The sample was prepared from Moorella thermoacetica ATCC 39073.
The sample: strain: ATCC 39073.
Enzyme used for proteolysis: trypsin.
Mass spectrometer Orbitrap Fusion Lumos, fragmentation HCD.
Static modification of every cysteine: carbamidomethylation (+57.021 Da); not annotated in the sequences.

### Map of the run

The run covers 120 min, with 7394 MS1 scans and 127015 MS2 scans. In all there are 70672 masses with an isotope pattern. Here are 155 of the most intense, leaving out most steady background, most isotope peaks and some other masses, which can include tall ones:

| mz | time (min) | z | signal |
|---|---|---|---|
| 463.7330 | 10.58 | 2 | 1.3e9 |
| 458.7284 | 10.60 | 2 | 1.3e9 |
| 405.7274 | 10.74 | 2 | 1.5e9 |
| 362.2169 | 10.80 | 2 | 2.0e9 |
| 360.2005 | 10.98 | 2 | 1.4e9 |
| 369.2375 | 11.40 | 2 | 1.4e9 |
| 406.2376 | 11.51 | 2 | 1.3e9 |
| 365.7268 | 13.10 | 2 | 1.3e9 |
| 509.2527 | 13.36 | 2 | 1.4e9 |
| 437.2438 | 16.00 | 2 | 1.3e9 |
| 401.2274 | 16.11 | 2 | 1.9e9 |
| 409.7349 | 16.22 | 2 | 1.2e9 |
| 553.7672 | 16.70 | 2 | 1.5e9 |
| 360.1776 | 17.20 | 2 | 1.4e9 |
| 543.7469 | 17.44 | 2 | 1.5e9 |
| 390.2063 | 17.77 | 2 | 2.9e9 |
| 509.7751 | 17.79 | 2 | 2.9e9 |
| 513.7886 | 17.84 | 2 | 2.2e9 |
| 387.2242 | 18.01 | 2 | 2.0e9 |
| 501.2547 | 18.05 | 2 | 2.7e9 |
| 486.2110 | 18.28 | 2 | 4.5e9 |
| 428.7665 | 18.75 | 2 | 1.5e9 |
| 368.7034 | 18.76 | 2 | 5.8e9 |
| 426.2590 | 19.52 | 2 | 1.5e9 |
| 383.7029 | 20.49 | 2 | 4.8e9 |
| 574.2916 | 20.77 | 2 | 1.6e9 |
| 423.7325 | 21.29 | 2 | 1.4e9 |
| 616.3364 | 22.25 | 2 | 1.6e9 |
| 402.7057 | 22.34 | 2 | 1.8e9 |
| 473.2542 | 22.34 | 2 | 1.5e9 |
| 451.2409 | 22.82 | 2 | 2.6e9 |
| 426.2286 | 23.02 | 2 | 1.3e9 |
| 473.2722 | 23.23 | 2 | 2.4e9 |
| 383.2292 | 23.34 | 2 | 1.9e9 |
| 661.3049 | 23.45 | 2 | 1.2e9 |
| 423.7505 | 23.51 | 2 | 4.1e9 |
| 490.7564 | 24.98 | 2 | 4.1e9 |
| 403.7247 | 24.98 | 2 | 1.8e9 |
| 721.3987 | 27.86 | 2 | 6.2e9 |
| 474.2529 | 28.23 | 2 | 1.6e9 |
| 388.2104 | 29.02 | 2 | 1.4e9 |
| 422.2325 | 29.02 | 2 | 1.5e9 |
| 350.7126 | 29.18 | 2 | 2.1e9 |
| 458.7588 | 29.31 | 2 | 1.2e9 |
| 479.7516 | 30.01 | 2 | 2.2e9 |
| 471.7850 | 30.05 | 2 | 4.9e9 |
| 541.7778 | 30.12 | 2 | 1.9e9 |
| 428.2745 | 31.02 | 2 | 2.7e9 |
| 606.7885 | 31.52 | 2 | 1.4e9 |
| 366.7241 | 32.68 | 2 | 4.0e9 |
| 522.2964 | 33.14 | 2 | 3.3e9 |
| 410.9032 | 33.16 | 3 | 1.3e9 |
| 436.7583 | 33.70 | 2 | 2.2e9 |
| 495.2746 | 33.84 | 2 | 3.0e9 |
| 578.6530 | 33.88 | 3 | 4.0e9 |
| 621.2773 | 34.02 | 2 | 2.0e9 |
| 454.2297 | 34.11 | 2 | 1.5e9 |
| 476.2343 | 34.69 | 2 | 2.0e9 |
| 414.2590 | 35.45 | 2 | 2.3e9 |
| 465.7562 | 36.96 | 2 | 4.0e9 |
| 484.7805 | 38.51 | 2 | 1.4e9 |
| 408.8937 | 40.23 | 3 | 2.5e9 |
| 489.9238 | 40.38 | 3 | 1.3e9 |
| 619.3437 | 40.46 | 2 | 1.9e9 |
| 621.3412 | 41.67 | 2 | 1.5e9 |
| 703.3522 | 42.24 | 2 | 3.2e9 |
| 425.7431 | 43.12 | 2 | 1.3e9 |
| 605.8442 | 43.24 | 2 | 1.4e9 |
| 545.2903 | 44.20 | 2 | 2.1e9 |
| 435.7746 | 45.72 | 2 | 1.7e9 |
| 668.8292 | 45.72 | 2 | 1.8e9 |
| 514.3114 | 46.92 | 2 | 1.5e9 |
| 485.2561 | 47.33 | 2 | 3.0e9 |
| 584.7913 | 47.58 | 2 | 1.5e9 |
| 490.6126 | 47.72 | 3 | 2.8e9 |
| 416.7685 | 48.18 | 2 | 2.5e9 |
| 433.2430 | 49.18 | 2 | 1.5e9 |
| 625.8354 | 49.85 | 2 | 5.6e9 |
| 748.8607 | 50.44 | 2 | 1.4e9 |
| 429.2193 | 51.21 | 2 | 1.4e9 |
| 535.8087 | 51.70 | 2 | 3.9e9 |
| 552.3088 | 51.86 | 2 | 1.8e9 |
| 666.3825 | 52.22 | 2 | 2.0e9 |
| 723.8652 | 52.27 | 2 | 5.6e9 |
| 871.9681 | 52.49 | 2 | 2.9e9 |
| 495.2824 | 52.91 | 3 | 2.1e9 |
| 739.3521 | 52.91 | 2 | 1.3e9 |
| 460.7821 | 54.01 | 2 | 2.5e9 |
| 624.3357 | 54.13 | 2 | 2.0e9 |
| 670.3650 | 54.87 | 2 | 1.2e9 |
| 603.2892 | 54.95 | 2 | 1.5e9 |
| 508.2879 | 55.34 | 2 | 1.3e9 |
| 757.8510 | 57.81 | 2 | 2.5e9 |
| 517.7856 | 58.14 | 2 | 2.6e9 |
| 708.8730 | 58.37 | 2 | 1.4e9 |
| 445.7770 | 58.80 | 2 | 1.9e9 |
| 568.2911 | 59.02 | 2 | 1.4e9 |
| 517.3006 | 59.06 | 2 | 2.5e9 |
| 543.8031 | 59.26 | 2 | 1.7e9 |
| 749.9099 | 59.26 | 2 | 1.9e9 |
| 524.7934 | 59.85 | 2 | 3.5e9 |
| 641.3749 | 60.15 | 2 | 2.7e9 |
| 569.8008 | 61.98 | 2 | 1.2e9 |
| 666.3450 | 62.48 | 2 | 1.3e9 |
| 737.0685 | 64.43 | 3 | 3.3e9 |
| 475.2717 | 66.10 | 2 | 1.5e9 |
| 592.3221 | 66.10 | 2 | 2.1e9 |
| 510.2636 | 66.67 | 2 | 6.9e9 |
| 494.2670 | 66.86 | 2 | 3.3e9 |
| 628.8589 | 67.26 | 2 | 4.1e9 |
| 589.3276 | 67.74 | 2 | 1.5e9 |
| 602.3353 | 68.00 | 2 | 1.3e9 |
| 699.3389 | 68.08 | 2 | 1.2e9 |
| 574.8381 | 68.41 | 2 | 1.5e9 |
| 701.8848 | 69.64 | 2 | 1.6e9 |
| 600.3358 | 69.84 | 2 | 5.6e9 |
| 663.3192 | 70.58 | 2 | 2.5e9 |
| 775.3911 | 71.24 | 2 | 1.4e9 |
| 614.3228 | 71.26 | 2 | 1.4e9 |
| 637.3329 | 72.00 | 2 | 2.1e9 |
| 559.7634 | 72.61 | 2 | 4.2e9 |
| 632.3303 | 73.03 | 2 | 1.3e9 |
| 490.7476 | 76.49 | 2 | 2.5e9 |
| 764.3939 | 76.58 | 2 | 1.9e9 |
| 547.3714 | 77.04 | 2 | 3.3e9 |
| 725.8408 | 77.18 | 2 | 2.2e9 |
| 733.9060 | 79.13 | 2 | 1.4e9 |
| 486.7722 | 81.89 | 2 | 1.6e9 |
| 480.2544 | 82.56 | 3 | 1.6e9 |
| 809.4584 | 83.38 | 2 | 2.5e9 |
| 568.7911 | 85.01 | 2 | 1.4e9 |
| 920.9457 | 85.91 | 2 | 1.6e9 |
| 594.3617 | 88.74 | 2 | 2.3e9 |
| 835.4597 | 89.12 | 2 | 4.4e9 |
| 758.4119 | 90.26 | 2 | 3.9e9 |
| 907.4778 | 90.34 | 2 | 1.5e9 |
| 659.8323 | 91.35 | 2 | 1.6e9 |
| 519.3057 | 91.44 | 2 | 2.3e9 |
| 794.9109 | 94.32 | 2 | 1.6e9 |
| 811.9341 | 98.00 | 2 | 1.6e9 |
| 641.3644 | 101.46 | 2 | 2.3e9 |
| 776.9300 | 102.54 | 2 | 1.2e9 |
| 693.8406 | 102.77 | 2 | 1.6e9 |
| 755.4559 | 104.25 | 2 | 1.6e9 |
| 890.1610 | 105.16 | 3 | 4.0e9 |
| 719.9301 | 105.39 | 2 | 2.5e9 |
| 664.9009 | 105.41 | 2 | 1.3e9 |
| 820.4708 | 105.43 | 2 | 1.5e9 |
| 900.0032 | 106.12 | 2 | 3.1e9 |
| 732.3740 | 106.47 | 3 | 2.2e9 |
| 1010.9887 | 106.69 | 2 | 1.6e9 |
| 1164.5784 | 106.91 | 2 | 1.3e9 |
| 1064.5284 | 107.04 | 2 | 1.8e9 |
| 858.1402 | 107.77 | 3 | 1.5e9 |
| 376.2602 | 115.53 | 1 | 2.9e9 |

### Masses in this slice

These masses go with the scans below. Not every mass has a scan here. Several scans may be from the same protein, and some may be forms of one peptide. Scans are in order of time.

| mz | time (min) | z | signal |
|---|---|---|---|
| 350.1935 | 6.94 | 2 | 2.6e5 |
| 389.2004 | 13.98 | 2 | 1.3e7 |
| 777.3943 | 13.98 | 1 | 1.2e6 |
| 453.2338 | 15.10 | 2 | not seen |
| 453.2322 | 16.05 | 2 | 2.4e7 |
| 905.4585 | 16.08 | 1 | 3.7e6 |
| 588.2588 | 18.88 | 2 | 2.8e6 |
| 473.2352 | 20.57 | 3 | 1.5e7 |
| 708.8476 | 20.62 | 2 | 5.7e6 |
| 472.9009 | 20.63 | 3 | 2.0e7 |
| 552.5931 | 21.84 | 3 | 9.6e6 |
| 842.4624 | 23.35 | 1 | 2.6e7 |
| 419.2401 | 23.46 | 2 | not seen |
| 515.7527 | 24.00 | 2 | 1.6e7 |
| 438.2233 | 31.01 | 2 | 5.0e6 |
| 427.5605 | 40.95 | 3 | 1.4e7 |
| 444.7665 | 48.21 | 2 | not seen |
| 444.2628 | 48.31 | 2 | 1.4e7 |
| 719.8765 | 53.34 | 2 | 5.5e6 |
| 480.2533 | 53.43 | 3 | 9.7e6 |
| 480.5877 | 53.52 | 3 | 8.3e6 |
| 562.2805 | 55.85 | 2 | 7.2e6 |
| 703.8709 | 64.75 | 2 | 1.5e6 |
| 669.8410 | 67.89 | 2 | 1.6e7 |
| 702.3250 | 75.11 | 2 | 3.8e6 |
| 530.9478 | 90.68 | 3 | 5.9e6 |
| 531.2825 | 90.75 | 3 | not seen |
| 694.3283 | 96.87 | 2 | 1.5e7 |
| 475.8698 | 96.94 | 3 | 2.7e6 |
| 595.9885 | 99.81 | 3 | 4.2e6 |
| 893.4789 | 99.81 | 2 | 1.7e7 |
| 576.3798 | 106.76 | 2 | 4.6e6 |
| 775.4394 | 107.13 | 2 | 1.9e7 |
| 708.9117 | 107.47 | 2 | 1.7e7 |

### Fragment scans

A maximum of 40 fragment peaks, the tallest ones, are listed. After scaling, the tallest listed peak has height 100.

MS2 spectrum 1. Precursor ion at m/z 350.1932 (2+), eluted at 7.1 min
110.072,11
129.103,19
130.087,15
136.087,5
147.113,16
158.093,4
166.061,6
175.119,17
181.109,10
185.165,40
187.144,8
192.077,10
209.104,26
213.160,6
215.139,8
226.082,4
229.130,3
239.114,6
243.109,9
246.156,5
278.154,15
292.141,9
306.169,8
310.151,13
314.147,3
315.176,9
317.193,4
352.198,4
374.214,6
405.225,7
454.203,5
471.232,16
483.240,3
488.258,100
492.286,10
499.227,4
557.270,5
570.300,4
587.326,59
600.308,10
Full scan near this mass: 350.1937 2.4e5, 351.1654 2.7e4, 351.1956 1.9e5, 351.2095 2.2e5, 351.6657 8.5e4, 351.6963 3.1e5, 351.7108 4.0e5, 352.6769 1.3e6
Best candidate: no confident match

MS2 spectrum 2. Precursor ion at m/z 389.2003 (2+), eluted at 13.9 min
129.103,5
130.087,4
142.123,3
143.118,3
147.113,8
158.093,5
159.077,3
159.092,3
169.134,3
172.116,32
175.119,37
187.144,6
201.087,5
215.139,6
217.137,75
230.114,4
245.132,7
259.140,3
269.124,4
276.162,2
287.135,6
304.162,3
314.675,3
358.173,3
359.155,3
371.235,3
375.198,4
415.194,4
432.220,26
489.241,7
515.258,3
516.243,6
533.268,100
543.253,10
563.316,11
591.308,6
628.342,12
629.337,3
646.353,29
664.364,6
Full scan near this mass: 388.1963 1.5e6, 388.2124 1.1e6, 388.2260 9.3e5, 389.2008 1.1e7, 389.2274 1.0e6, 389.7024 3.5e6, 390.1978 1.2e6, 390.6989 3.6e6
Best candidate: MLTGAER
Conf.: secure
From: Uncharacterized protein (Moth_2244, Q2RGA8)
Peak labels: y_1-NH3+ at 158.093; int. TG at 159.077; y_1+ at 175.119; int. LT-CO at 187.144; int. AE at 201.087; int. LT at 215.139; a_2+ at 217.137; int. TGA at 230.114; b_2+ at 245.132; y_2-NH3+ at 287.135; y_2+ at 304.162; y_6-H2O++ at 314.675; y_3-NH3+ at 358.173; int. TGAE at 359.155; y_3+ at 375.198; y_4-NH3+ at 415.194; y_4+ at 432.220; y_5-H2O+ at 515.258; y_5-NH3+ at 516.243; y_5+ at 533.268; y_6-H2O+ at 628.342; y_6+ at 646.353

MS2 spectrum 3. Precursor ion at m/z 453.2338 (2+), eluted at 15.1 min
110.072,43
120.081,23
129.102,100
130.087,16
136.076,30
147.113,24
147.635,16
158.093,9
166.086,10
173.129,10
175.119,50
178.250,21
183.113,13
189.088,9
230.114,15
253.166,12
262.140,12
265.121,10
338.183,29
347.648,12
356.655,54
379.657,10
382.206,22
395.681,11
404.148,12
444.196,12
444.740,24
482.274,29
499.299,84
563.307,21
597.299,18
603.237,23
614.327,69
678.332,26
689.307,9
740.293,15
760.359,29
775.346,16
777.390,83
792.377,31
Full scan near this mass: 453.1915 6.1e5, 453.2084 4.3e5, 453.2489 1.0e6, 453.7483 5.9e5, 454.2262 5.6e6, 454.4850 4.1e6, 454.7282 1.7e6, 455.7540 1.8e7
Best candidate: LNDSTLDK
Conf.: probable
From: Uncharacterized protein (Moth_2244, Q2RGA8)
Peak labels: y_1-H2O+ at 129.102; y_1-NH3+ at 130.087; y_1+ at 147.113; y_2+ at 262.140; y_5+ at 563.307; y_6+ at 678.332; y_7-NH3+ at 775.346; y_7+ at 792.377

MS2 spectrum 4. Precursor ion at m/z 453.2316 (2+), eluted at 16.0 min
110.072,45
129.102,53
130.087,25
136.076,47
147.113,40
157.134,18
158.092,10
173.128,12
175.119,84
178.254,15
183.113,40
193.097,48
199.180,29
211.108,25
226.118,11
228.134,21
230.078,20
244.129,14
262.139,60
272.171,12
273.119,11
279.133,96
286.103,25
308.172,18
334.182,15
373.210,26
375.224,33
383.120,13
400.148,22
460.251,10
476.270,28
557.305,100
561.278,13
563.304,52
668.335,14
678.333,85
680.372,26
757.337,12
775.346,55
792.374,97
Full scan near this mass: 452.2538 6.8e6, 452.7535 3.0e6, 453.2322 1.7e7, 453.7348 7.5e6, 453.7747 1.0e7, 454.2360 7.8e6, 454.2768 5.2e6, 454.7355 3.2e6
The same precursor as scan 3. The peaks in common include that scan's y_1+, y_2+, y_5+, y_6+ and y_7+.
Best candidate: LNDSTLDK
Conf.: secure
From: Uncharacterized protein (Moth_2244, Q2RGA8)
Peak labels: y_1-H2O+ at 129.102; y_1-NH3+ at 130.087; y_1+ at 147.113; b_2-NH3+ at 211.108; b_2+ at 228.134; y_2-H2O+ at 244.129; y_2+ at 262.139; y_3+ at 375.224; y_4+ at 476.270; y_5+ at 563.304; y_6+ at 678.333; y_7-NH3+ at 775.346; y_7+ at 792.374

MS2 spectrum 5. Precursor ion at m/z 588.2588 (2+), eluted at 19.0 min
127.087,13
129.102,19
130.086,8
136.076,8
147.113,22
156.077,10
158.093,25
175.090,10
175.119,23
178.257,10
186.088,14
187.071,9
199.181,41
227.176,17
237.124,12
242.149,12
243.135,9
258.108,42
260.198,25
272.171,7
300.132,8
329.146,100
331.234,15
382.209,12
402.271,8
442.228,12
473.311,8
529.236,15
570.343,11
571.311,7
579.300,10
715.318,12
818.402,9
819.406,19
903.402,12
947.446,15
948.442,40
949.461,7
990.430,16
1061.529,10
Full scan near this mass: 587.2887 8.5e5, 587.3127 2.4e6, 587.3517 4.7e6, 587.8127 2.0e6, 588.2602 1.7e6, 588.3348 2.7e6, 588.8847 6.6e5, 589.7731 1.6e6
Best candidate: NASSTWTQSGH
Conf.: secure
From: Uncharacterized protein (Moth_2244, Q2RGA8)
Peak labels: y_1+ at 156.077; a_2+ at 158.093; b_2+ at 186.088; y_3+ at 300.132; y_5+ at 529.236; y_6+ at 715.318; y_8+ at 903.402; y_9+ at 990.430

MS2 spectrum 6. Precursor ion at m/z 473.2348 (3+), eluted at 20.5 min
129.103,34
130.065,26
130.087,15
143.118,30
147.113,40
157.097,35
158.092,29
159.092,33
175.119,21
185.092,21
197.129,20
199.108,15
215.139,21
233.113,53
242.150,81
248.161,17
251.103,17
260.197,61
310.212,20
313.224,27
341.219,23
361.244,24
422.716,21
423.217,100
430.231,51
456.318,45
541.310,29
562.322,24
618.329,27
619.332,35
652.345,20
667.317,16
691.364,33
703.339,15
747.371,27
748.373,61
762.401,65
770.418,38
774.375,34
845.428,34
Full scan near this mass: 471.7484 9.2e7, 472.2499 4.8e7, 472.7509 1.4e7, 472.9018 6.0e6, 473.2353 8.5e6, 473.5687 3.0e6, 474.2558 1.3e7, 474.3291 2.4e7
Best candidate: NASSTWTQSGHLK as its M+1 isotope
Conf.: favoured
From: Uncharacterized protein (Moth_2244, Q2RGA8), if the peptide is right
Peak labels: y_1-H2O+ at 129.103; y_1-NH3+ at 130.087; y_1+ at 147.113; a_2+ at 158.092; imm(W) at 159.092; y_2+ at 260.197; y_5+ at 541.310; y_6-NH3+ at 652.345; y_7+ at 770.418

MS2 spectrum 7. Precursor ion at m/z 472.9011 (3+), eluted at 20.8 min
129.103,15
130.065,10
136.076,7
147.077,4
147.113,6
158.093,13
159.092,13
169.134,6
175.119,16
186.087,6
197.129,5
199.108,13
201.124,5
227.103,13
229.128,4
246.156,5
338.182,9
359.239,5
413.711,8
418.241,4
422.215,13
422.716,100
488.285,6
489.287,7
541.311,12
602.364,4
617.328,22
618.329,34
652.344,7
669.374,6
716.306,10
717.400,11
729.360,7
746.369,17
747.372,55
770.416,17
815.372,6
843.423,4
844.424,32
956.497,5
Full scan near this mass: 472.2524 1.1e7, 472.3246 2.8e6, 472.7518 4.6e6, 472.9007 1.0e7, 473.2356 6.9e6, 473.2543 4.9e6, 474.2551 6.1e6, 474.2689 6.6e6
Against scan 5, the neutral mass is about 241.18 Da heavier. Recurring here: scan 5's b_2+. Shifted by that mass: that scan's y_3+ to 541.311 (y_5+ here), y_5+ to 770.416 (y_7+ here), y_6+ to 956.497 (y_8+ here).
Best candidate: NASSTWTQSGHLK
Conf.: secure
From: Uncharacterized protein (Moth_2244, Q2RGA8)
Peak labels: y_1-H2O+ at 129.103; y_1+ at 147.113; a_2+ at 158.093; imm(W) at 159.092; b_2+ at 186.087; y_5+ at 541.311; y_6-NH3+ at 652.344; y_6+ at 669.374; y_7+ at 770.416; y_8+ at 956.497
Probably mixed in: VPEEEIAR (2+), giving y_1+ at 175.119; b_2+ at 197.129; y_2+ at 246.156; y_3+ at 359.239; y_4+ at 488.285; y_5+ at 617.328; y_6+ at 746.369; y_7+ at 843.423

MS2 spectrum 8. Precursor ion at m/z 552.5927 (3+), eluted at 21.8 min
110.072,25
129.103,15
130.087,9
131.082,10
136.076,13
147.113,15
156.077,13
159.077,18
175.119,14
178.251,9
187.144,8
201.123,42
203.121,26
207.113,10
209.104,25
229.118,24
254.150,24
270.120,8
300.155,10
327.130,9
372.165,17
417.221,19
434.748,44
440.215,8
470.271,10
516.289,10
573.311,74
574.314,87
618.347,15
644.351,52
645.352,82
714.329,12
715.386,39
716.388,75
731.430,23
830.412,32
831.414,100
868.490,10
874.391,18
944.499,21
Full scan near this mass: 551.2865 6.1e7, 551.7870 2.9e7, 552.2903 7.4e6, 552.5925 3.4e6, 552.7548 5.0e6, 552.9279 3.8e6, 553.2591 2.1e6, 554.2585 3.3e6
Best candidate: unassigned
A peptide near this m/z would explain some peaks: GTLDAAGVQNR (2+), giving b_2+ at 159.077; y_1+ at 175.119; y_3+ at 417.221; y_4+ at 516.289; y_5+ at 573.311; y_6+ at 644.351; y_7+ at 715.386; y_8+ at 830.412

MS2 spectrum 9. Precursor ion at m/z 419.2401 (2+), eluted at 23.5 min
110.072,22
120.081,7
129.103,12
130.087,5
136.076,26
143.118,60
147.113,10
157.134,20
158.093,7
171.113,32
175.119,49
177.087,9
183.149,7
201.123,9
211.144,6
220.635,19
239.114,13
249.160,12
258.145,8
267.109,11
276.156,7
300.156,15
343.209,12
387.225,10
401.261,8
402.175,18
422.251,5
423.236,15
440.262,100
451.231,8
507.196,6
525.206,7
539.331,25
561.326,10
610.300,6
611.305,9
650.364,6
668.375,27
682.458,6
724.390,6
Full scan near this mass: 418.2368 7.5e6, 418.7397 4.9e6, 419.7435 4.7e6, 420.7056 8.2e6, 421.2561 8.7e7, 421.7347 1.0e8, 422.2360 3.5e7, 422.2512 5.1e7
Best candidate: LYTAIEK
Conf.: probable
From: Sugar kinase (Moth_1440, Q2RII8)
Peak labels: y_1-H2O+ at 129.103; y_1-NH3+ at 130.087; imm(Y) at 136.076; y_1+ at 147.113; a_2+ at 249.160; y_2-H2O+ at 258.145; y_2+ at 276.156; y_5+ at 561.326; y_6+ at 724.390
Probably mixed in: GLEVPPAR (2+), giving b_2+ at 171.113; y_1+ at 175.119; b_3+ at 300.156; y_3+ at 343.209; y_4+ at 440.262; y_5+ at 539.331; y_6+ at 668.375

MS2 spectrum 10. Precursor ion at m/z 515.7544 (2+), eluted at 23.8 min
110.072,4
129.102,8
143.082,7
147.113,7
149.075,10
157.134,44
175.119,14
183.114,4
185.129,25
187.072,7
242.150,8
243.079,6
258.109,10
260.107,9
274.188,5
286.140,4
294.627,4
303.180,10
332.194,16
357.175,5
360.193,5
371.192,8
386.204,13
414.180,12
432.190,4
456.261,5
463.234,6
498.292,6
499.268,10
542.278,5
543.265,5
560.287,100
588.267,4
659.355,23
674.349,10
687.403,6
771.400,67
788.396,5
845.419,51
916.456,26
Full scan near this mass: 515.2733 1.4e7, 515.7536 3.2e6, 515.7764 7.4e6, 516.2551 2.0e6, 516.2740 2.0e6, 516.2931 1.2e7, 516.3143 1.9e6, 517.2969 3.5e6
Best candidate: MQPGEELAR
Conf.: secure
From: Uncharacterized protein (Moth_2244, Q2RGA8)
Peak labels: y_1+ at 175.119; b_2-NH3+ at 243.079; b_2+ at 260.107; y_7++ at 386.204; b_4+ at 414.180; y_6+ at 674.349; y_7+ at 771.400
Probably mixed in: LAGEVPMGQK (2+), giving y_1+ at 147.113; b_2+ at 185.129; b_3+ at 242.150; y_3+ at 332.194; b_4+ at 371.192; y_4+ at 463.234; y_5+ at 560.287; y_6+ at 659.355; y_7+ at 788.396; y_8+ at 845.419; y_9+ at 916.456

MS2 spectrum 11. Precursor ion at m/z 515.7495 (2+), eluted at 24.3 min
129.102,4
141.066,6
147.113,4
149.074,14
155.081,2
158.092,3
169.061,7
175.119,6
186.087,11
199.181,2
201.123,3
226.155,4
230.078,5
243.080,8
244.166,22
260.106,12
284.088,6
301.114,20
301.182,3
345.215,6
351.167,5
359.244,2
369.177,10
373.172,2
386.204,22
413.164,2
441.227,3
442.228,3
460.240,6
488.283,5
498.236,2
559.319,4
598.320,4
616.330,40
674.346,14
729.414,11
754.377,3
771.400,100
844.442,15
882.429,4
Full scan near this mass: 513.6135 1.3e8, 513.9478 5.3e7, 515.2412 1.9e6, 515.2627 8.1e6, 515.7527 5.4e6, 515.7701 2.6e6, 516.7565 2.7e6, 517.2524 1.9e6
Same precursor as scan 10 and at about the same time. The peaks in common include that scan's b_2+, y_1+, y_6+, y_7+ and y_7++.
Best candidate: MQPGEELAR
Conf.: probable
From: Uncharacterized protein (Moth_2244, Q2RGA8)
Peak labels: int. PG at 155.081; y_1-NH3+ at 158.092; y_1+ at 175.119; b_2-NH3+ at 243.080; b_2+ at 260.106; y_3+ at 359.244; y_7++ at 386.204; int. PGEE at 413.164; y_8-H2O++ at 441.227; y_4+ at 488.283; y_6+ at 674.346; y_7-NH3+ at 754.377; y_7+ at 771.400; y_8-NH3+ at 882.429

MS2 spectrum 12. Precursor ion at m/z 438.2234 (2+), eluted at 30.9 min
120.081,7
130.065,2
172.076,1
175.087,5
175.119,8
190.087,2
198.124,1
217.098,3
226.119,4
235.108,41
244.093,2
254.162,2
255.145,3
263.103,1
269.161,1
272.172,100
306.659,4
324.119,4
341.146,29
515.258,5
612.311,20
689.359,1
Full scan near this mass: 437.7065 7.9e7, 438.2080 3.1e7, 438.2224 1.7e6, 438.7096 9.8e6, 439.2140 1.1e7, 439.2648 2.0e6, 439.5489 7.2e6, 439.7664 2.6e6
Best candidate: WGGELASR
Conf.: probable
From: Colicin V production protein (Maut_00128, A0A5D3I4P8, Neomoorella thermoacetica)
Peak labels: y_1+ at 175.119; y_7+ at 689.359

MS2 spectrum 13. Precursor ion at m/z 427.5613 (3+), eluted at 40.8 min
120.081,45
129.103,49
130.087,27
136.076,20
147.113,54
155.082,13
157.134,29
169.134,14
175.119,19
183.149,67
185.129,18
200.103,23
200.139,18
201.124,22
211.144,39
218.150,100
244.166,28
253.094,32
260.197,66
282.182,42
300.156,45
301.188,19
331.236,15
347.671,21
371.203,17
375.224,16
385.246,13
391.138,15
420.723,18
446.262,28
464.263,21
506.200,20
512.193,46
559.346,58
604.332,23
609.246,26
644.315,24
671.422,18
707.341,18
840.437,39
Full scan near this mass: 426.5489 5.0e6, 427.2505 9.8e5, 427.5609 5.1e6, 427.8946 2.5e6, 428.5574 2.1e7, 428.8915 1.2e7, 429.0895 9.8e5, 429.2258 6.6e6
Best candidate: MQHDPILADIK
Conf.: secure
From: Uncharacterized protein (Moth_2244, Q2RGA8)
Peak labels: y_1-H2O+ at 129.103; y_1-NH3+ at 130.087; y_1+ at 147.113; y_2+ at 260.197; int. LAD at 300.156; y_3+ at 375.224; y_7++ at 385.246; y_4+ at 446.262; b_4+ at 512.193; y_5+ at 559.346; b_5+ at 609.246

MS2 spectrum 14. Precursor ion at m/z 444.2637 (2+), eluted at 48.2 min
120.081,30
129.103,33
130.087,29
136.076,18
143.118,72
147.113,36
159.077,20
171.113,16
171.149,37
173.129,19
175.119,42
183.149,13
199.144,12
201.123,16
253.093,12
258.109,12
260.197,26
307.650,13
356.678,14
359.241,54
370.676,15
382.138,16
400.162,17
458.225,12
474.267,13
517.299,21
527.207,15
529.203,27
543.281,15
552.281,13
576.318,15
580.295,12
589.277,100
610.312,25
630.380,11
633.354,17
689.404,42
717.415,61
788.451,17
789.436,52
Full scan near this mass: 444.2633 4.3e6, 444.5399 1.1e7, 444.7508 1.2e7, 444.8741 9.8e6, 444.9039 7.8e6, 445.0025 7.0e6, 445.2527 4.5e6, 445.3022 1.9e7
Best candidate: GLSLEQLK
Conf.: secure
From: DNA polymerase beta (Moth_1748, Q2RHP0)
Peak labels: y_1-H2O+ at 129.103; y_1-NH3+ at 130.087; a_2+ at 143.118; y_1+ at 147.113; b_2+ at 171.113; y_2+ at 260.197; int. SLEQ at 458.225; y_4+ at 517.299; y_5+ at 630.380; y_6+ at 717.415

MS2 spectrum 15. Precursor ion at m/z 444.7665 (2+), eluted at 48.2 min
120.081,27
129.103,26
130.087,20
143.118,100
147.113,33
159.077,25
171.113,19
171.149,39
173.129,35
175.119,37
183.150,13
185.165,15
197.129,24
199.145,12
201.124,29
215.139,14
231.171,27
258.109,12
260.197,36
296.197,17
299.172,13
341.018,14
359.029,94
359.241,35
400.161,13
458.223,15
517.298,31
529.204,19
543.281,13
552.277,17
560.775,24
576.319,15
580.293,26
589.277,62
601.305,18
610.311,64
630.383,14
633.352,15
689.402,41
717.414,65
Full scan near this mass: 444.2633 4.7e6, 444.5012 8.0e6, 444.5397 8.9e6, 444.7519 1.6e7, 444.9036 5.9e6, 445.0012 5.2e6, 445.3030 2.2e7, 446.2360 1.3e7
Best candidate: GLSLEQLK as its M+1 isotope
Conf.: secure
From: DNA polymerase beta (Moth_1748, Q2RHP0)
Peak labels: y_1-H2O+ at 129.103; y_1-NH3+ at 130.087; a_2+ at 143.118; y_1+ at 147.113; b_2+ at 171.113; y_2+ at 260.197; int. SLEQ at 458.223; y_4+ at 517.298; y_5+ at 630.383; y_6+ at 717.414

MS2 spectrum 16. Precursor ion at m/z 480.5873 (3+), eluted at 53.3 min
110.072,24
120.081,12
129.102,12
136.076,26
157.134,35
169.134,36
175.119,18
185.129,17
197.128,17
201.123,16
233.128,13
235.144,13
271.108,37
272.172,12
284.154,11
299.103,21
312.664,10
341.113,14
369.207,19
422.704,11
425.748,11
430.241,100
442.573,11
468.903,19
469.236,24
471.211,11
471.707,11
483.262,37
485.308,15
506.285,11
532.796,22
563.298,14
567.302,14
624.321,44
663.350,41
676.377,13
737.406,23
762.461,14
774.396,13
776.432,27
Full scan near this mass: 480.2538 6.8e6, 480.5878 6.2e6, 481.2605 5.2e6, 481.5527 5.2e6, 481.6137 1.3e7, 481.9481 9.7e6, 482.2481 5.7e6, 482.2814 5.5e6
Best candidate: NPYVDILGHPTGR as its M+1 isotope
Conf.: secure
From: DNA polymerase beta (Moth_1748, Q2RHP0)
Peak labels: imm(H) at 110.072; imm(Y) at 136.076; y_1+ at 175.119; y_5++ at 284.154; y_6++ at 312.664; y_7++ at 369.207; y_8++ at 425.748; y_4+ at 430.241; y_9++ at 483.262; y_10++ at 532.796; y_5+ at 567.302; y_6+ at 624.321; y_7+ at 737.406

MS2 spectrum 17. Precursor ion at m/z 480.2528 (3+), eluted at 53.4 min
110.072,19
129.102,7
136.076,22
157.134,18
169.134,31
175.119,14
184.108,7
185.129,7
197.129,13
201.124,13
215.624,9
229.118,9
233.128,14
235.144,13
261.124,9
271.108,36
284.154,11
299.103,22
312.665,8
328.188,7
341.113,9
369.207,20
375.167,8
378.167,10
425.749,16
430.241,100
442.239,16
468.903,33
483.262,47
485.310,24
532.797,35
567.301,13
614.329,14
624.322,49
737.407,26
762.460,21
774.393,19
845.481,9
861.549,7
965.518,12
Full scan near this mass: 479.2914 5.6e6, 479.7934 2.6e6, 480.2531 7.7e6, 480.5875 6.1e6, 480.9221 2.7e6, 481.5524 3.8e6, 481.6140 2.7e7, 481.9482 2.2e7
Best candidate: NPYVDILGHPTGR
Conf.: secure
From: DNA polymerase beta (Moth_1748, Q2RHP0)
Peak labels: imm(H) at 110.072; imm(Y) at 136.076; y_1+ at 175.119; a_2+ at 184.108; int. DI-CO at 201.124; y_4++ at 215.624; int. DI at 229.118; int. PY-CO at 233.128; int. PY at 261.124; y_5++ at 284.154; y_6++ at 312.665; int. VDI at 328.188; y_7++ at 369.207; b_3+ at 375.167; int. YVD at 378.167; y_8++ at 425.749; y_4+ at 430.241; y_12+++ at 442.239; y_9++ at 483.262; y_10++ at 532.797; y_5+ at 567.301; y_11++ at 614.329; y_6+ at 624.322; y_7+ at 737.407; y_9+ at 965.518

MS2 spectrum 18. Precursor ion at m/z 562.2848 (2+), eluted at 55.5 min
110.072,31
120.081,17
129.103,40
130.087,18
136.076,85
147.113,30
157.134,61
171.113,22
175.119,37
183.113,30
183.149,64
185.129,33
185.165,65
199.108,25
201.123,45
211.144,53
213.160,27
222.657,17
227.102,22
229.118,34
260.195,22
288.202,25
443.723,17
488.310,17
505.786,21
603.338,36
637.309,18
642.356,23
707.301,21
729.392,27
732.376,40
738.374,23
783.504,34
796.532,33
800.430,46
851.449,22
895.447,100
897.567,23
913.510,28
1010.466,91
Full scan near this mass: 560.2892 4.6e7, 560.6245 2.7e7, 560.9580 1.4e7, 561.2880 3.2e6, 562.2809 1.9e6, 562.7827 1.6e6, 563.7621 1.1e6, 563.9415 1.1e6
Best candidate: LDYEDEVLK
Conf.: probable
From: DNA polymerase beta (Moth_1748, Q2RHP0)
Peak labels: y_1-H2O+ at 129.103; y_1-NH3+ at 130.087; imm(Y) at 136.076; y_1+ at 147.113; a_2+ at 201.123; b_2+ at 229.118; y_2+ at 260.195; y_4+ at 488.310; y_5+ at 603.338; y_6+ at 732.376; y_7+ at 895.447; y_8+ at 1010.466

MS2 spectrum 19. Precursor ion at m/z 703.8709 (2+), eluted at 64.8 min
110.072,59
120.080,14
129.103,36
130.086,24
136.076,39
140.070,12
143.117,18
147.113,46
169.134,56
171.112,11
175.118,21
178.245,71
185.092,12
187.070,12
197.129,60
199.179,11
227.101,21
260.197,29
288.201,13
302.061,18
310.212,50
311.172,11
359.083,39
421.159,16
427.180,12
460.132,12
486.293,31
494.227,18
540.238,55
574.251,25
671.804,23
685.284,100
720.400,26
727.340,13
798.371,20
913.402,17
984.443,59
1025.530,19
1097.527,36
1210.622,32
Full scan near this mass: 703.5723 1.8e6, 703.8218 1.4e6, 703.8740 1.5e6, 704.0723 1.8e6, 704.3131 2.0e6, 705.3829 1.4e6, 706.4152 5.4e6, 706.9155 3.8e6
Best candidate: PVLIADAGSMYAAK
Conf.: secure
From: Sugar kinase (Moth_1440, Q2RII8)
Peak labels: y_1-H2O+ at 129.103; y_1-NH3+ at 130.086; imm(Y) at 136.076; y_1+ at 147.113; a_2+ at 169.134; b_2+ at 197.129; b_3+ at 310.212; y_7+ at 727.340; y_8+ at 798.371; y_9+ at 913.402; y_10+ at 984.443; y_11+ at 1097.527; y_12+ at 1210.622

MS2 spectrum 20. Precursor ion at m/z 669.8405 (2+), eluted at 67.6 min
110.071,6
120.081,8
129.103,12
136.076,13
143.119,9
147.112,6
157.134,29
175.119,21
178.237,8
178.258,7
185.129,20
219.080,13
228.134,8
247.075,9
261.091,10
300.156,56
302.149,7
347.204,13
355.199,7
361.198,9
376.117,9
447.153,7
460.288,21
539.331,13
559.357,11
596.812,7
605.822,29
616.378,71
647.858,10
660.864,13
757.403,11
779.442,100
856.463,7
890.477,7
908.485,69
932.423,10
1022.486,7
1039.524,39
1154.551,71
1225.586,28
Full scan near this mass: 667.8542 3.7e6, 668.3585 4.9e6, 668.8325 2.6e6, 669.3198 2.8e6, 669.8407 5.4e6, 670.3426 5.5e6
Best candidate: LADMEYGVLTAR
Conf.: secure
From: DNA polymerase beta (Moth_1748, Q2RHP0)
Peak labels: imm(Y) at 136.076; a_2+ at 157.134; y_1+ at 175.119; b_2+ at 185.129; int. DM-CO at 219.080; int. DM at 247.075; int. ME at 261.091; b_3+ at 300.156; y_3+ at 347.204; int. DME at 376.117; int. ADME at 447.153; y_4+ at 460.288; y_5+ at 559.357; y_6+ at 616.378; y_7+ at 779.442; y_8-H2O+ at 890.477; y_8+ at 908.485; y_9+ at 1039.524; y_10+ at 1154.551; y_11+ at 1225.586

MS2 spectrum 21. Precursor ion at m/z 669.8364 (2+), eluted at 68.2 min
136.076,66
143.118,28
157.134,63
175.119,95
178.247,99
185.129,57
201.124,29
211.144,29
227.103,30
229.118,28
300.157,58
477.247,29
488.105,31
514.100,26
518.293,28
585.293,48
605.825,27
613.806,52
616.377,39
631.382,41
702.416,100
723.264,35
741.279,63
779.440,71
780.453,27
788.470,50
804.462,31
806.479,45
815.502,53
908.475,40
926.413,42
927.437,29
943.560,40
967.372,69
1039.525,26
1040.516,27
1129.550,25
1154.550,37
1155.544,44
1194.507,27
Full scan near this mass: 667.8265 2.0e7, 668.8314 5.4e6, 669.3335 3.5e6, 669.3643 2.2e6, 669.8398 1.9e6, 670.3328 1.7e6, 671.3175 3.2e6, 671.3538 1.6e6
The same precursor as scan 20. The peaks in common include scan 20's b_2+, b_3+, y_1+, y_6+, y_7+, y_8+, y_9+ and y_10+.
Best candidate: LADMEYGVLTAR
Conf.: probable
From: DNA polymerase beta (Moth_1748, Q2RHP0)
Peak labels: imm(Y) at 136.076; a_2+ at 157.134; y_1+ at 175.119; b_2+ at 185.129; b_3+ at 300.157; y_6+ at 616.377; y_7+ at 779.440; y_8+ at 908.475; y_9+ at 1039.525; y_10+ at 1154.550; y_10+ isotope at 1155.544
Probably mixed in: HENDTGSPEVQIAILTER (3+), giving y_4+ at 518.293; y_5+ at 631.382; y_6+ at 702.416; b_7+ at 741.279; y_7+ at 815.502; y_8+ at 943.560; b_9+ at 967.372; b_11+ at 1194.507

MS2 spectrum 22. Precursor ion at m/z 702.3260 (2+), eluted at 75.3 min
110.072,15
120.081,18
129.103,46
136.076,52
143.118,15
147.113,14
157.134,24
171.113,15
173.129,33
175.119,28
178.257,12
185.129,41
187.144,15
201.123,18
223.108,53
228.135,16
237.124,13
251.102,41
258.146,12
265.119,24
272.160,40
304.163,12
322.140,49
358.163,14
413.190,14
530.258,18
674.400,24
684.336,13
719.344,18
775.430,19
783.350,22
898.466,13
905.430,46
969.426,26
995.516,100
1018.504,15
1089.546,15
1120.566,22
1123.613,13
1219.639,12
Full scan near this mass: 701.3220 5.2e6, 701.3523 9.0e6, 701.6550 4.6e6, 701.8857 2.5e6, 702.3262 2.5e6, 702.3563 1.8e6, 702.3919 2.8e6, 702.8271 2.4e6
Best candidate: SYALWEQM[Oxidation]GFR
Conf.: secure
From: Uncharacterized protein (Moth_2244, Q2RGA8)
Peak labels: imm(F) at 120.081; imm(Y) at 136.076; y_1+ at 175.119; a_2+ at 223.108; b_2+ at 251.102; b_3+ at 322.140; y_6-CH4SO+ at 719.344; y_6+ at 783.350; y_7-CH4SO+ at 905.430; y_7+ at 969.426; y_9-CH4SO+ at 1089.546
Probably mixed in: IGVQEDILLKPGPLTPEER (3+), giving b_2+ at 171.113; y_2+ at 304.163; y_4+ at 530.258; y_8+ at 898.466; y_9+ at 995.516; y_10+ at 1123.613

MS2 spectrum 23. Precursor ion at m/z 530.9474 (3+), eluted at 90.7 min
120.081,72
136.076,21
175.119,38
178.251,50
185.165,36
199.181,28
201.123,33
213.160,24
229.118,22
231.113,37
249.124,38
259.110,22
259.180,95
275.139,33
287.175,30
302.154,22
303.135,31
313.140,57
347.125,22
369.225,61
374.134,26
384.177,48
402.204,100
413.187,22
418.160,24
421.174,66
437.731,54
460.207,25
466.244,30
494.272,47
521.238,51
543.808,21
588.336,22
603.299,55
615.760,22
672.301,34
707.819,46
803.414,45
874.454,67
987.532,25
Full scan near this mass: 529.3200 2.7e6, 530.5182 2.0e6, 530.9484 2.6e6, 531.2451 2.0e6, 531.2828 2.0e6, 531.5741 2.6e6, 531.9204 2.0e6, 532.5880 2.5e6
Best candidate: EFDLVIASIHSGFR
Conf.: secure
From: DNA polymerase beta (Moth_1748, Q2RHP0)
Peak labels: imm(F) at 120.081; y_1+ at 175.119; int. LV-CO at 185.165; int. SI at 201.123; int. LV at 213.160; int. DL at 229.118; a_2+ at 249.124; b_2-H2O+ at 259.110; y_5++ at 302.154; b_3-H2O+ at 374.134; y_8++ at 437.731; y_4+ at 466.244; y_9++ at 494.272; y_10++ at 543.808; y_5+ at 603.299; y_7+ at 803.414; y_8+ at 874.454; y_9+ at 987.532

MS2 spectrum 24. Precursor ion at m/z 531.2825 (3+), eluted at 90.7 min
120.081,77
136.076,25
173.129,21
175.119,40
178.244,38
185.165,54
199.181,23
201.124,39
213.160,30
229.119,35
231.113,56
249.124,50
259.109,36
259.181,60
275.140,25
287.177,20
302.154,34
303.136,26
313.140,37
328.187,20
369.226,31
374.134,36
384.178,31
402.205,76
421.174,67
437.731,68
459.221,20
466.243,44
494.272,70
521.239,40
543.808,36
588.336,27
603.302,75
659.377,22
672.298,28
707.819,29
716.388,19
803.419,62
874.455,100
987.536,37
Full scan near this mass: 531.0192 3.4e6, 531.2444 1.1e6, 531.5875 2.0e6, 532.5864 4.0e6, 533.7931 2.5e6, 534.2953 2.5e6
Best candidate: EFDLVIASIHSGFR as its M+1 isotope
Conf.: secure
From: DNA polymerase beta (Moth_1748, Q2RHP0)
Peak labels: imm(F) at 120.081; int. SI-CO at 173.129; y_1+ at 175.119; int. LV-CO at 185.165; int. SI at 201.124; int. LV at 213.160; int. DL at 229.119; a_2+ at 249.124; b_2-H2O+ at 259.109; y_5++ at 302.154; int. DLV at 328.187; b_3-H2O+ at 374.134; y_8++ at 437.731; y_4+ at 466.243; y_9++ at 494.272; y_10++ at 543.808; y_5+ at 603.302; y_6+ at 716.388; y_7+ at 803.419; y_8+ at 874.455; y_9+ at 987.536

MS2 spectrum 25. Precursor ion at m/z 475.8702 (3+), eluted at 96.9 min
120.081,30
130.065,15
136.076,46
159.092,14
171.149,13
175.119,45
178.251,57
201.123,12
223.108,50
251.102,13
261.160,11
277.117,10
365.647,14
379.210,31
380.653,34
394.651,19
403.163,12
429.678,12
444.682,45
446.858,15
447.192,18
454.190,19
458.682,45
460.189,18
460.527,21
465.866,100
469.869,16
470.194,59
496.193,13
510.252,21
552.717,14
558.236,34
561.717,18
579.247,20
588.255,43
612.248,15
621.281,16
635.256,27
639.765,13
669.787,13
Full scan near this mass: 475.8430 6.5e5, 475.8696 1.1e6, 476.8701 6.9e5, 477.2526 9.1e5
Best candidate: SYALWEQMGFR and a calcium ion in place of two protons (+37.947 Da), position not fixed by the fragments
Conf.: probable
From: Uncharacterized protein (Moth_2244, Q2RGA8)
Peak labels: imm(F) at 120.081; imm(Y) at 136.076; imm(W) at 159.092; y_1+ at 175.119; a_2+ at 223.108; b_2+ at 251.102; y_3+ at 379.210; y_10+++ at 446.858; y_10+++ isotope at 447.192; precursor-H2O+++ at 469.869; precursor-NH3+++ at 470.194; y_7++ at 496.193; y_4+ at 510.252; y_9-H2O++ at 579.247; y_9++ at 588.255; y_5-NH3+ at 621.281; y_10++ at 669.787

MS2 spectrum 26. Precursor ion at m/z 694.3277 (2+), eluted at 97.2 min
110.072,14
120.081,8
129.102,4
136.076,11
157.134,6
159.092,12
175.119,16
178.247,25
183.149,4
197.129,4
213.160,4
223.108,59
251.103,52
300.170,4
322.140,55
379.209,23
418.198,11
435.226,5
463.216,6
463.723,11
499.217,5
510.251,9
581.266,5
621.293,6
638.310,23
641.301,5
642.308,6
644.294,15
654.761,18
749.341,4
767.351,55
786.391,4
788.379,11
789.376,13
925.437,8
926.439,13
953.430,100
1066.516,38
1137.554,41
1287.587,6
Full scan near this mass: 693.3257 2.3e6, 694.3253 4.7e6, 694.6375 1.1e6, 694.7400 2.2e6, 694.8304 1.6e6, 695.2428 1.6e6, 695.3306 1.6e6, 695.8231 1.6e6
Relative to scan 22, the neutral mass is about 16.00 Da lighter. Shared peaks include scan 22's b_2+, b_3+ and y_1+. Moved by the same mass: that scan's y_6+ to 767.351, y_7+ to 953.430.
Best candidate: SYALWEQMGFR
Conf.: secure
From: Uncharacterized protein (Moth_2244, Q2RGA8)
Peak labels: imm(F) at 120.081; imm(Y) at 136.076; imm(W) at 159.092; y_1+ at 175.119; a_2+ at 223.108; b_2+ at 251.103; int. LW at 300.170; b_3+ at 322.140; y_3+ at 379.209; b_4+ at 435.226; y_4+ at 510.251; y_5+ at 638.310; y_6-H2O+ at 749.341; y_6+ at 767.351; y_7+ at 953.430; y_8+ at 1066.516; y_9+ at 1137.554

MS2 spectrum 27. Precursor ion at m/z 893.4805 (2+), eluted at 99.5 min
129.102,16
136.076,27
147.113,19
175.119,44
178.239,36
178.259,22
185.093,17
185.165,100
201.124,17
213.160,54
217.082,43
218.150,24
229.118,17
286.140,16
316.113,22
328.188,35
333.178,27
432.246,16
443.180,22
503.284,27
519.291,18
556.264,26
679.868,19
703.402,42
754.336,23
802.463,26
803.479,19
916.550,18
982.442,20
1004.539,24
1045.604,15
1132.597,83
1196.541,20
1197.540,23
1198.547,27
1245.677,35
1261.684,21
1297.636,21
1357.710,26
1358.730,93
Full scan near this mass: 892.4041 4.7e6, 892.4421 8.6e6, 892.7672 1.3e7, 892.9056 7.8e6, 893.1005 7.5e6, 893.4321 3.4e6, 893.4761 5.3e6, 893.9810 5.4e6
Best candidate: VLDTPSEELVSLAVDAK
Conf.: secure
From: Uncharacterized protein (Moth_2244, Q2RGA8)
Peak labels: y_1-H2O+ at 129.102; y_1+ at 147.113; a_2+ at 185.165; y_2-NH3+ at 201.124; b_2+ at 213.160; y_2+ at 218.150; int. TPS at 286.140; b_3+ at 328.188; y_3+ at 333.178; y_4+ at 432.246; int. PSEE at 443.180; y_5+ at 503.284; int. PSEEL at 556.264; y_7+ at 703.402; y_8+ at 802.463; y_13+ at 1357.710

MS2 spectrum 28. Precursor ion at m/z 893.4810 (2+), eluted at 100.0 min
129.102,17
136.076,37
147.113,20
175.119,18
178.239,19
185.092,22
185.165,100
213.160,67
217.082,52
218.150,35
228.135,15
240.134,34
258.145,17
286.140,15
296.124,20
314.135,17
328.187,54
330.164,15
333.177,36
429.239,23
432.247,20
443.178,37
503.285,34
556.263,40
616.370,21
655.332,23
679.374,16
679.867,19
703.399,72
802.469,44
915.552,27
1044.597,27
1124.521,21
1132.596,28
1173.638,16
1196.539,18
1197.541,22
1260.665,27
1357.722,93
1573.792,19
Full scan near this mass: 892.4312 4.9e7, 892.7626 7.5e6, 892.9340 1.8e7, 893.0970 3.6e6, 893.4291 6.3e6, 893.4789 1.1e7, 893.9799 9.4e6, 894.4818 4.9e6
The same precursor as scan 27. Shared peaks include scan 27's y_1+, y_2+, y_3+, y_4+, y_5+, y_7+, y_8+ and y_13+.
Best candidate: VLDTPSEELVSLAVDAK
Conf.: secure
From: Uncharacterized protein (Moth_2244, Q2RGA8)
Peak labels: y_1-H2O+ at 129.102; y_1+ at 147.113; int. PS at 185.092; a_2+ at 185.165; b_2+ at 213.160; int. DT at 217.082; y_2+ at 218.150; int. TPS at 286.140; int. DTP-H2O at 296.124; int. DTP at 314.135; b_3+ at 328.187; int. LDT at 330.164; y_3+ at 333.177; b_4+ at 429.239; y_4+ at 432.247; int. PSEE at 443.178; y_5+ at 503.285; int. PSEEL at 556.263; y_6+ at 616.370; int. PSEELV at 655.332; y_7+ at 703.399; y_8+ at 802.469; y_9+ at 915.552; y_10+ at 1044.597; y_11+ at 1173.638; y_12+ at 1260.665; y_13+ at 1357.722; y_15+ at 1573.792

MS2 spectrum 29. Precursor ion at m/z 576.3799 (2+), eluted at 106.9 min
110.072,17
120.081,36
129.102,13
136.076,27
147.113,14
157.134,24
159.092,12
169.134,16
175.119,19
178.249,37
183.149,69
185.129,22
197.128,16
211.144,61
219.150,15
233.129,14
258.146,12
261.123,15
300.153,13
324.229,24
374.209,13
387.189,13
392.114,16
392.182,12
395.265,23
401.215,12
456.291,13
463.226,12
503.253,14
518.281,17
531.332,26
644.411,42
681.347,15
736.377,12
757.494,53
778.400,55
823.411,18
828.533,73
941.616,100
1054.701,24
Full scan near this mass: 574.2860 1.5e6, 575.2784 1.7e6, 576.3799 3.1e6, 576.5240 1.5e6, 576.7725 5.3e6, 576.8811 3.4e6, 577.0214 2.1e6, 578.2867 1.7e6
Best candidate: PLLALLTALAR
Conf.: secure
From: Uncharacterized protein (Moth_2244, Q2RGA8)
Peak labels: int. LA-CO at 157.134; y_1+ at 175.119; a_2+ at 183.149; int. LA at 185.129; b_2+ at 211.144; b_3+ at 324.229; b_4+ at 395.265; y_5+ at 531.332; y_6+ at 644.411; y_7+ at 757.494; y_8+ at 828.533; y_9+ at 941.616; y_10+ at 1054.701

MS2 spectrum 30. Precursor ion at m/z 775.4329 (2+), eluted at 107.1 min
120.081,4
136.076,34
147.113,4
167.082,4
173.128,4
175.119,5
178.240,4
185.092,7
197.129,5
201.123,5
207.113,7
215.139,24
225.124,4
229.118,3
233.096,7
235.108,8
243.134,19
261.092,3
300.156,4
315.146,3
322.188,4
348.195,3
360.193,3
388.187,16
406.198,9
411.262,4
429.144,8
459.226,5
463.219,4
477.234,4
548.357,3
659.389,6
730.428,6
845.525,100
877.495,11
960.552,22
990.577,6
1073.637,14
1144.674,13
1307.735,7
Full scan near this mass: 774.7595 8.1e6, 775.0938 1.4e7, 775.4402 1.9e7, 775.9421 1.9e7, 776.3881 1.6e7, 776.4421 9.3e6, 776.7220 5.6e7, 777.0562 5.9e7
Best candidate: ELYALDPSLLIFR
Conf.: secure
From: Uncharacterized protein (Moth_2244, Q2RGA8)
Peak labels: imm(F) at 120.081; imm(Y) at 136.076; int. PS-H2O at 167.082; int. SL-CO at 173.128; y_1+ at 175.119; int. PS at 185.092; int. SL at 201.123; int. YA-CO at 207.113; a_2+ at 215.139; b_2-H2O+ at 225.124; int. LD at 229.118; int. YA at 235.108; b_2+ at 243.134; int. ALD at 300.156; y_2+ at 322.188; int. LYA at 348.195; b_3-H2O+ at 388.187; b_3+ at 406.198; int. PSLL at 411.262; b_4-H2O+ at 459.226; int. YALD at 463.219; b_4+ at 477.234; y_4+ at 548.357; y_7+ at 845.525; y_8+ at 960.552; y_9+ at 1073.637; y_10+ at 1144.674; y_11+ at 1307.735
Probably mixed in: EMADLLFAWQVVK (2+), giving y_1+ at 147.113; b_2+ at 261.092; y_5+ at 659.389; y_6+ at 730.428; y_7+ at 877.495; y_8+ at 990.577

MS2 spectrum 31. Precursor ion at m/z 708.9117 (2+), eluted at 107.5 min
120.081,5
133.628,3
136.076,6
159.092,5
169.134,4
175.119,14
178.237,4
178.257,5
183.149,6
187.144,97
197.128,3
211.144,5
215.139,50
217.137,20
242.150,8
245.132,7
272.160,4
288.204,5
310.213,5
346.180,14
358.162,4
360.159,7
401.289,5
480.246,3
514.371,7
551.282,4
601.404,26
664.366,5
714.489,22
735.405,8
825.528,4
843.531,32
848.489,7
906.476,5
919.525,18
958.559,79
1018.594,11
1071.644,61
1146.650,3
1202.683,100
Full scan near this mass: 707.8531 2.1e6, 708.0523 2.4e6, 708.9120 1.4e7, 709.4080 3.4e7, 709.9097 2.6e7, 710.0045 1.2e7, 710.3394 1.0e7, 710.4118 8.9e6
Best candidate: TIMLDELSLLLR
Conf.: secure
From: Uncharacterized protein (Moth_2244, Q2RGA8)
Peak labels: y_1+ at 175.119; a_2+ at 187.144; b_2-H2O+ at 197.128; b_2+ at 215.139; int. IM-CO at 217.137; int. IM at 245.132; y_2+ at 288.204; b_3+ at 346.180; int. LDE at 358.162; int. MLD at 360.159; y_3+ at 401.289; y_4+ at 514.371; y_5+ at 601.404; y_6+ at 714.489; y_7-H2O+ at 825.528; y_7+ at 843.531; y_8+ at 958.559; y_9+ at 1071.644; y_10+ at 1202.683

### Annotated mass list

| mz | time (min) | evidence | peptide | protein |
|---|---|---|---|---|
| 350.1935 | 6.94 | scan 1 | unknown | - |
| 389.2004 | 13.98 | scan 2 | MLTGAER | Uncharacterized protein (Q2RGA8) |
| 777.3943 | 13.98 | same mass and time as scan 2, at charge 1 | MLTGAER | Uncharacterized protein (Q2RGA8) |
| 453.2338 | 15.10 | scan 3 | LNDSTLDK | Uncharacterized protein (Q2RGA8) |
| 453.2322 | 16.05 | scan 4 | LNDSTLDK | Uncharacterized protein (Q2RGA8) |
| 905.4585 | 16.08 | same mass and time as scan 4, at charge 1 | LNDSTLDK | Uncharacterized protein (Q2RGA8) |
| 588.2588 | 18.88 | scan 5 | NASSTWTQSGH | Uncharacterized protein (Q2RGA8) |
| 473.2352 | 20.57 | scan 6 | NASSTWTQSGHLK as its M+1 isotope (uncertain) | Uncharacterized protein (Q2RGA8), if the peptide is right |
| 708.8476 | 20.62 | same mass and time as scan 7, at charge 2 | NASSTWTQSGHLK | Uncharacterized protein (Q2RGA8) |
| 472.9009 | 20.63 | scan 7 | NASSTWTQSGHLK | Uncharacterized protein (Q2RGA8) |
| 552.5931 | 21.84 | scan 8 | unknown | - |
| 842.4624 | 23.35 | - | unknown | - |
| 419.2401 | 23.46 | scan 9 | LYTAIEK | Sugar kinase (Q2RII8) |
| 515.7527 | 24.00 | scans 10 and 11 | MQPGEELAR | Uncharacterized protein (Q2RGA8) |
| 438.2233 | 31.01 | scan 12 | WGGELASR | Colicin V production protein (A0A5D3I4P8) |
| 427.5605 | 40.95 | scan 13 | MQHDPILADIK | Uncharacterized protein (Q2RGA8) |
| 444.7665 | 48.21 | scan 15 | GLSLEQLK as its M+1 isotope | DNA polymerase beta (Q2RHP0) |
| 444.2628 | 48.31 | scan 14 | GLSLEQLK | DNA polymerase beta (Q2RHP0) |
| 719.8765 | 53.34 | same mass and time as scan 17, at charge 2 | NPYVDILGHPTGR | DNA polymerase beta (Q2RHP0) |
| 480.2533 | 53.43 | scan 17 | NPYVDILGHPTGR | DNA polymerase beta (Q2RHP0) |
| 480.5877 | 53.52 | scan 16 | NPYVDILGHPTGR as its M+1 isotope | DNA polymerase beta (Q2RHP0) |
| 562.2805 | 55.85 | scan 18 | LDYEDEVLK | DNA polymerase beta (Q2RHP0) |
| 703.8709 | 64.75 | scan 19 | PVLIADAGSMYAAK | Sugar kinase (Q2RII8) |
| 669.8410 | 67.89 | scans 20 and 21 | LADMEYGVLTAR | DNA polymerase beta (Q2RHP0) |
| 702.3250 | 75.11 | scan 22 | SYALWEQM[Oxidation]GFR | Uncharacterized protein (Q2RGA8) |
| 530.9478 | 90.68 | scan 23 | EFDLVIASIHSGFR | DNA polymerase beta (Q2RHP0) |
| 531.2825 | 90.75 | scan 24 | EFDLVIASIHSGFR as its M+1 isotope | DNA polymerase beta (Q2RHP0) |
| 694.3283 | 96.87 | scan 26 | SYALWEQMGFR | Uncharacterized protein (Q2RGA8) |
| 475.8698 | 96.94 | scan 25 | SYALWEQMGFR + a calcium ion in place of two protons (+37.947 Da) (site open) | Uncharacterized protein (Q2RGA8) |
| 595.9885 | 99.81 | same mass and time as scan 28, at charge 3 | VLDTPSEELVSLAVDAK | Uncharacterized protein (Q2RGA8) |
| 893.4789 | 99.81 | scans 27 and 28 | VLDTPSEELVSLAVDAK | Uncharacterized protein (Q2RGA8) |
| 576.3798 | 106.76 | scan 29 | PLLALLTALAR | Uncharacterized protein (Q2RGA8) |
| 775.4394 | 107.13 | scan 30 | ELYALDPSLLIFR | Uncharacterized protein (Q2RGA8) |
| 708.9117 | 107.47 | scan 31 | TIMLDELSLLLR | Uncharacterized protein (Q2RGA8) |

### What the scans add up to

- Scans 2, 3, 4, 5, 7, 10, 11, 13, 22, 25, 26, 27, 28, 29, 30 and 31: 11 peptides of Uncharacterized protein (Moth_2244, Q2RGA8). These scans cover residues 1-11, 18-28, 39-50, 88-100, 114-124, 138-146, 161-168, 172-184, 226-242 and 263-269 of its 276 residues. Scan 6 may belong here too.
- Scans 9 and 19: 2 peptides of Sugar kinase (Moth_1440, Q2RII8). These scans cover residues 106-112 and 117-130 of its 292 residues.
- Scans 14, 15, 16, 17, 18, 20, 21, 23 and 24: 5 peptides of DNA polymerase beta (Moth_1748, Q2RHP0). These scans cover residues 457-464, 496-518, 534-546 and 610-621 of its 650 residues.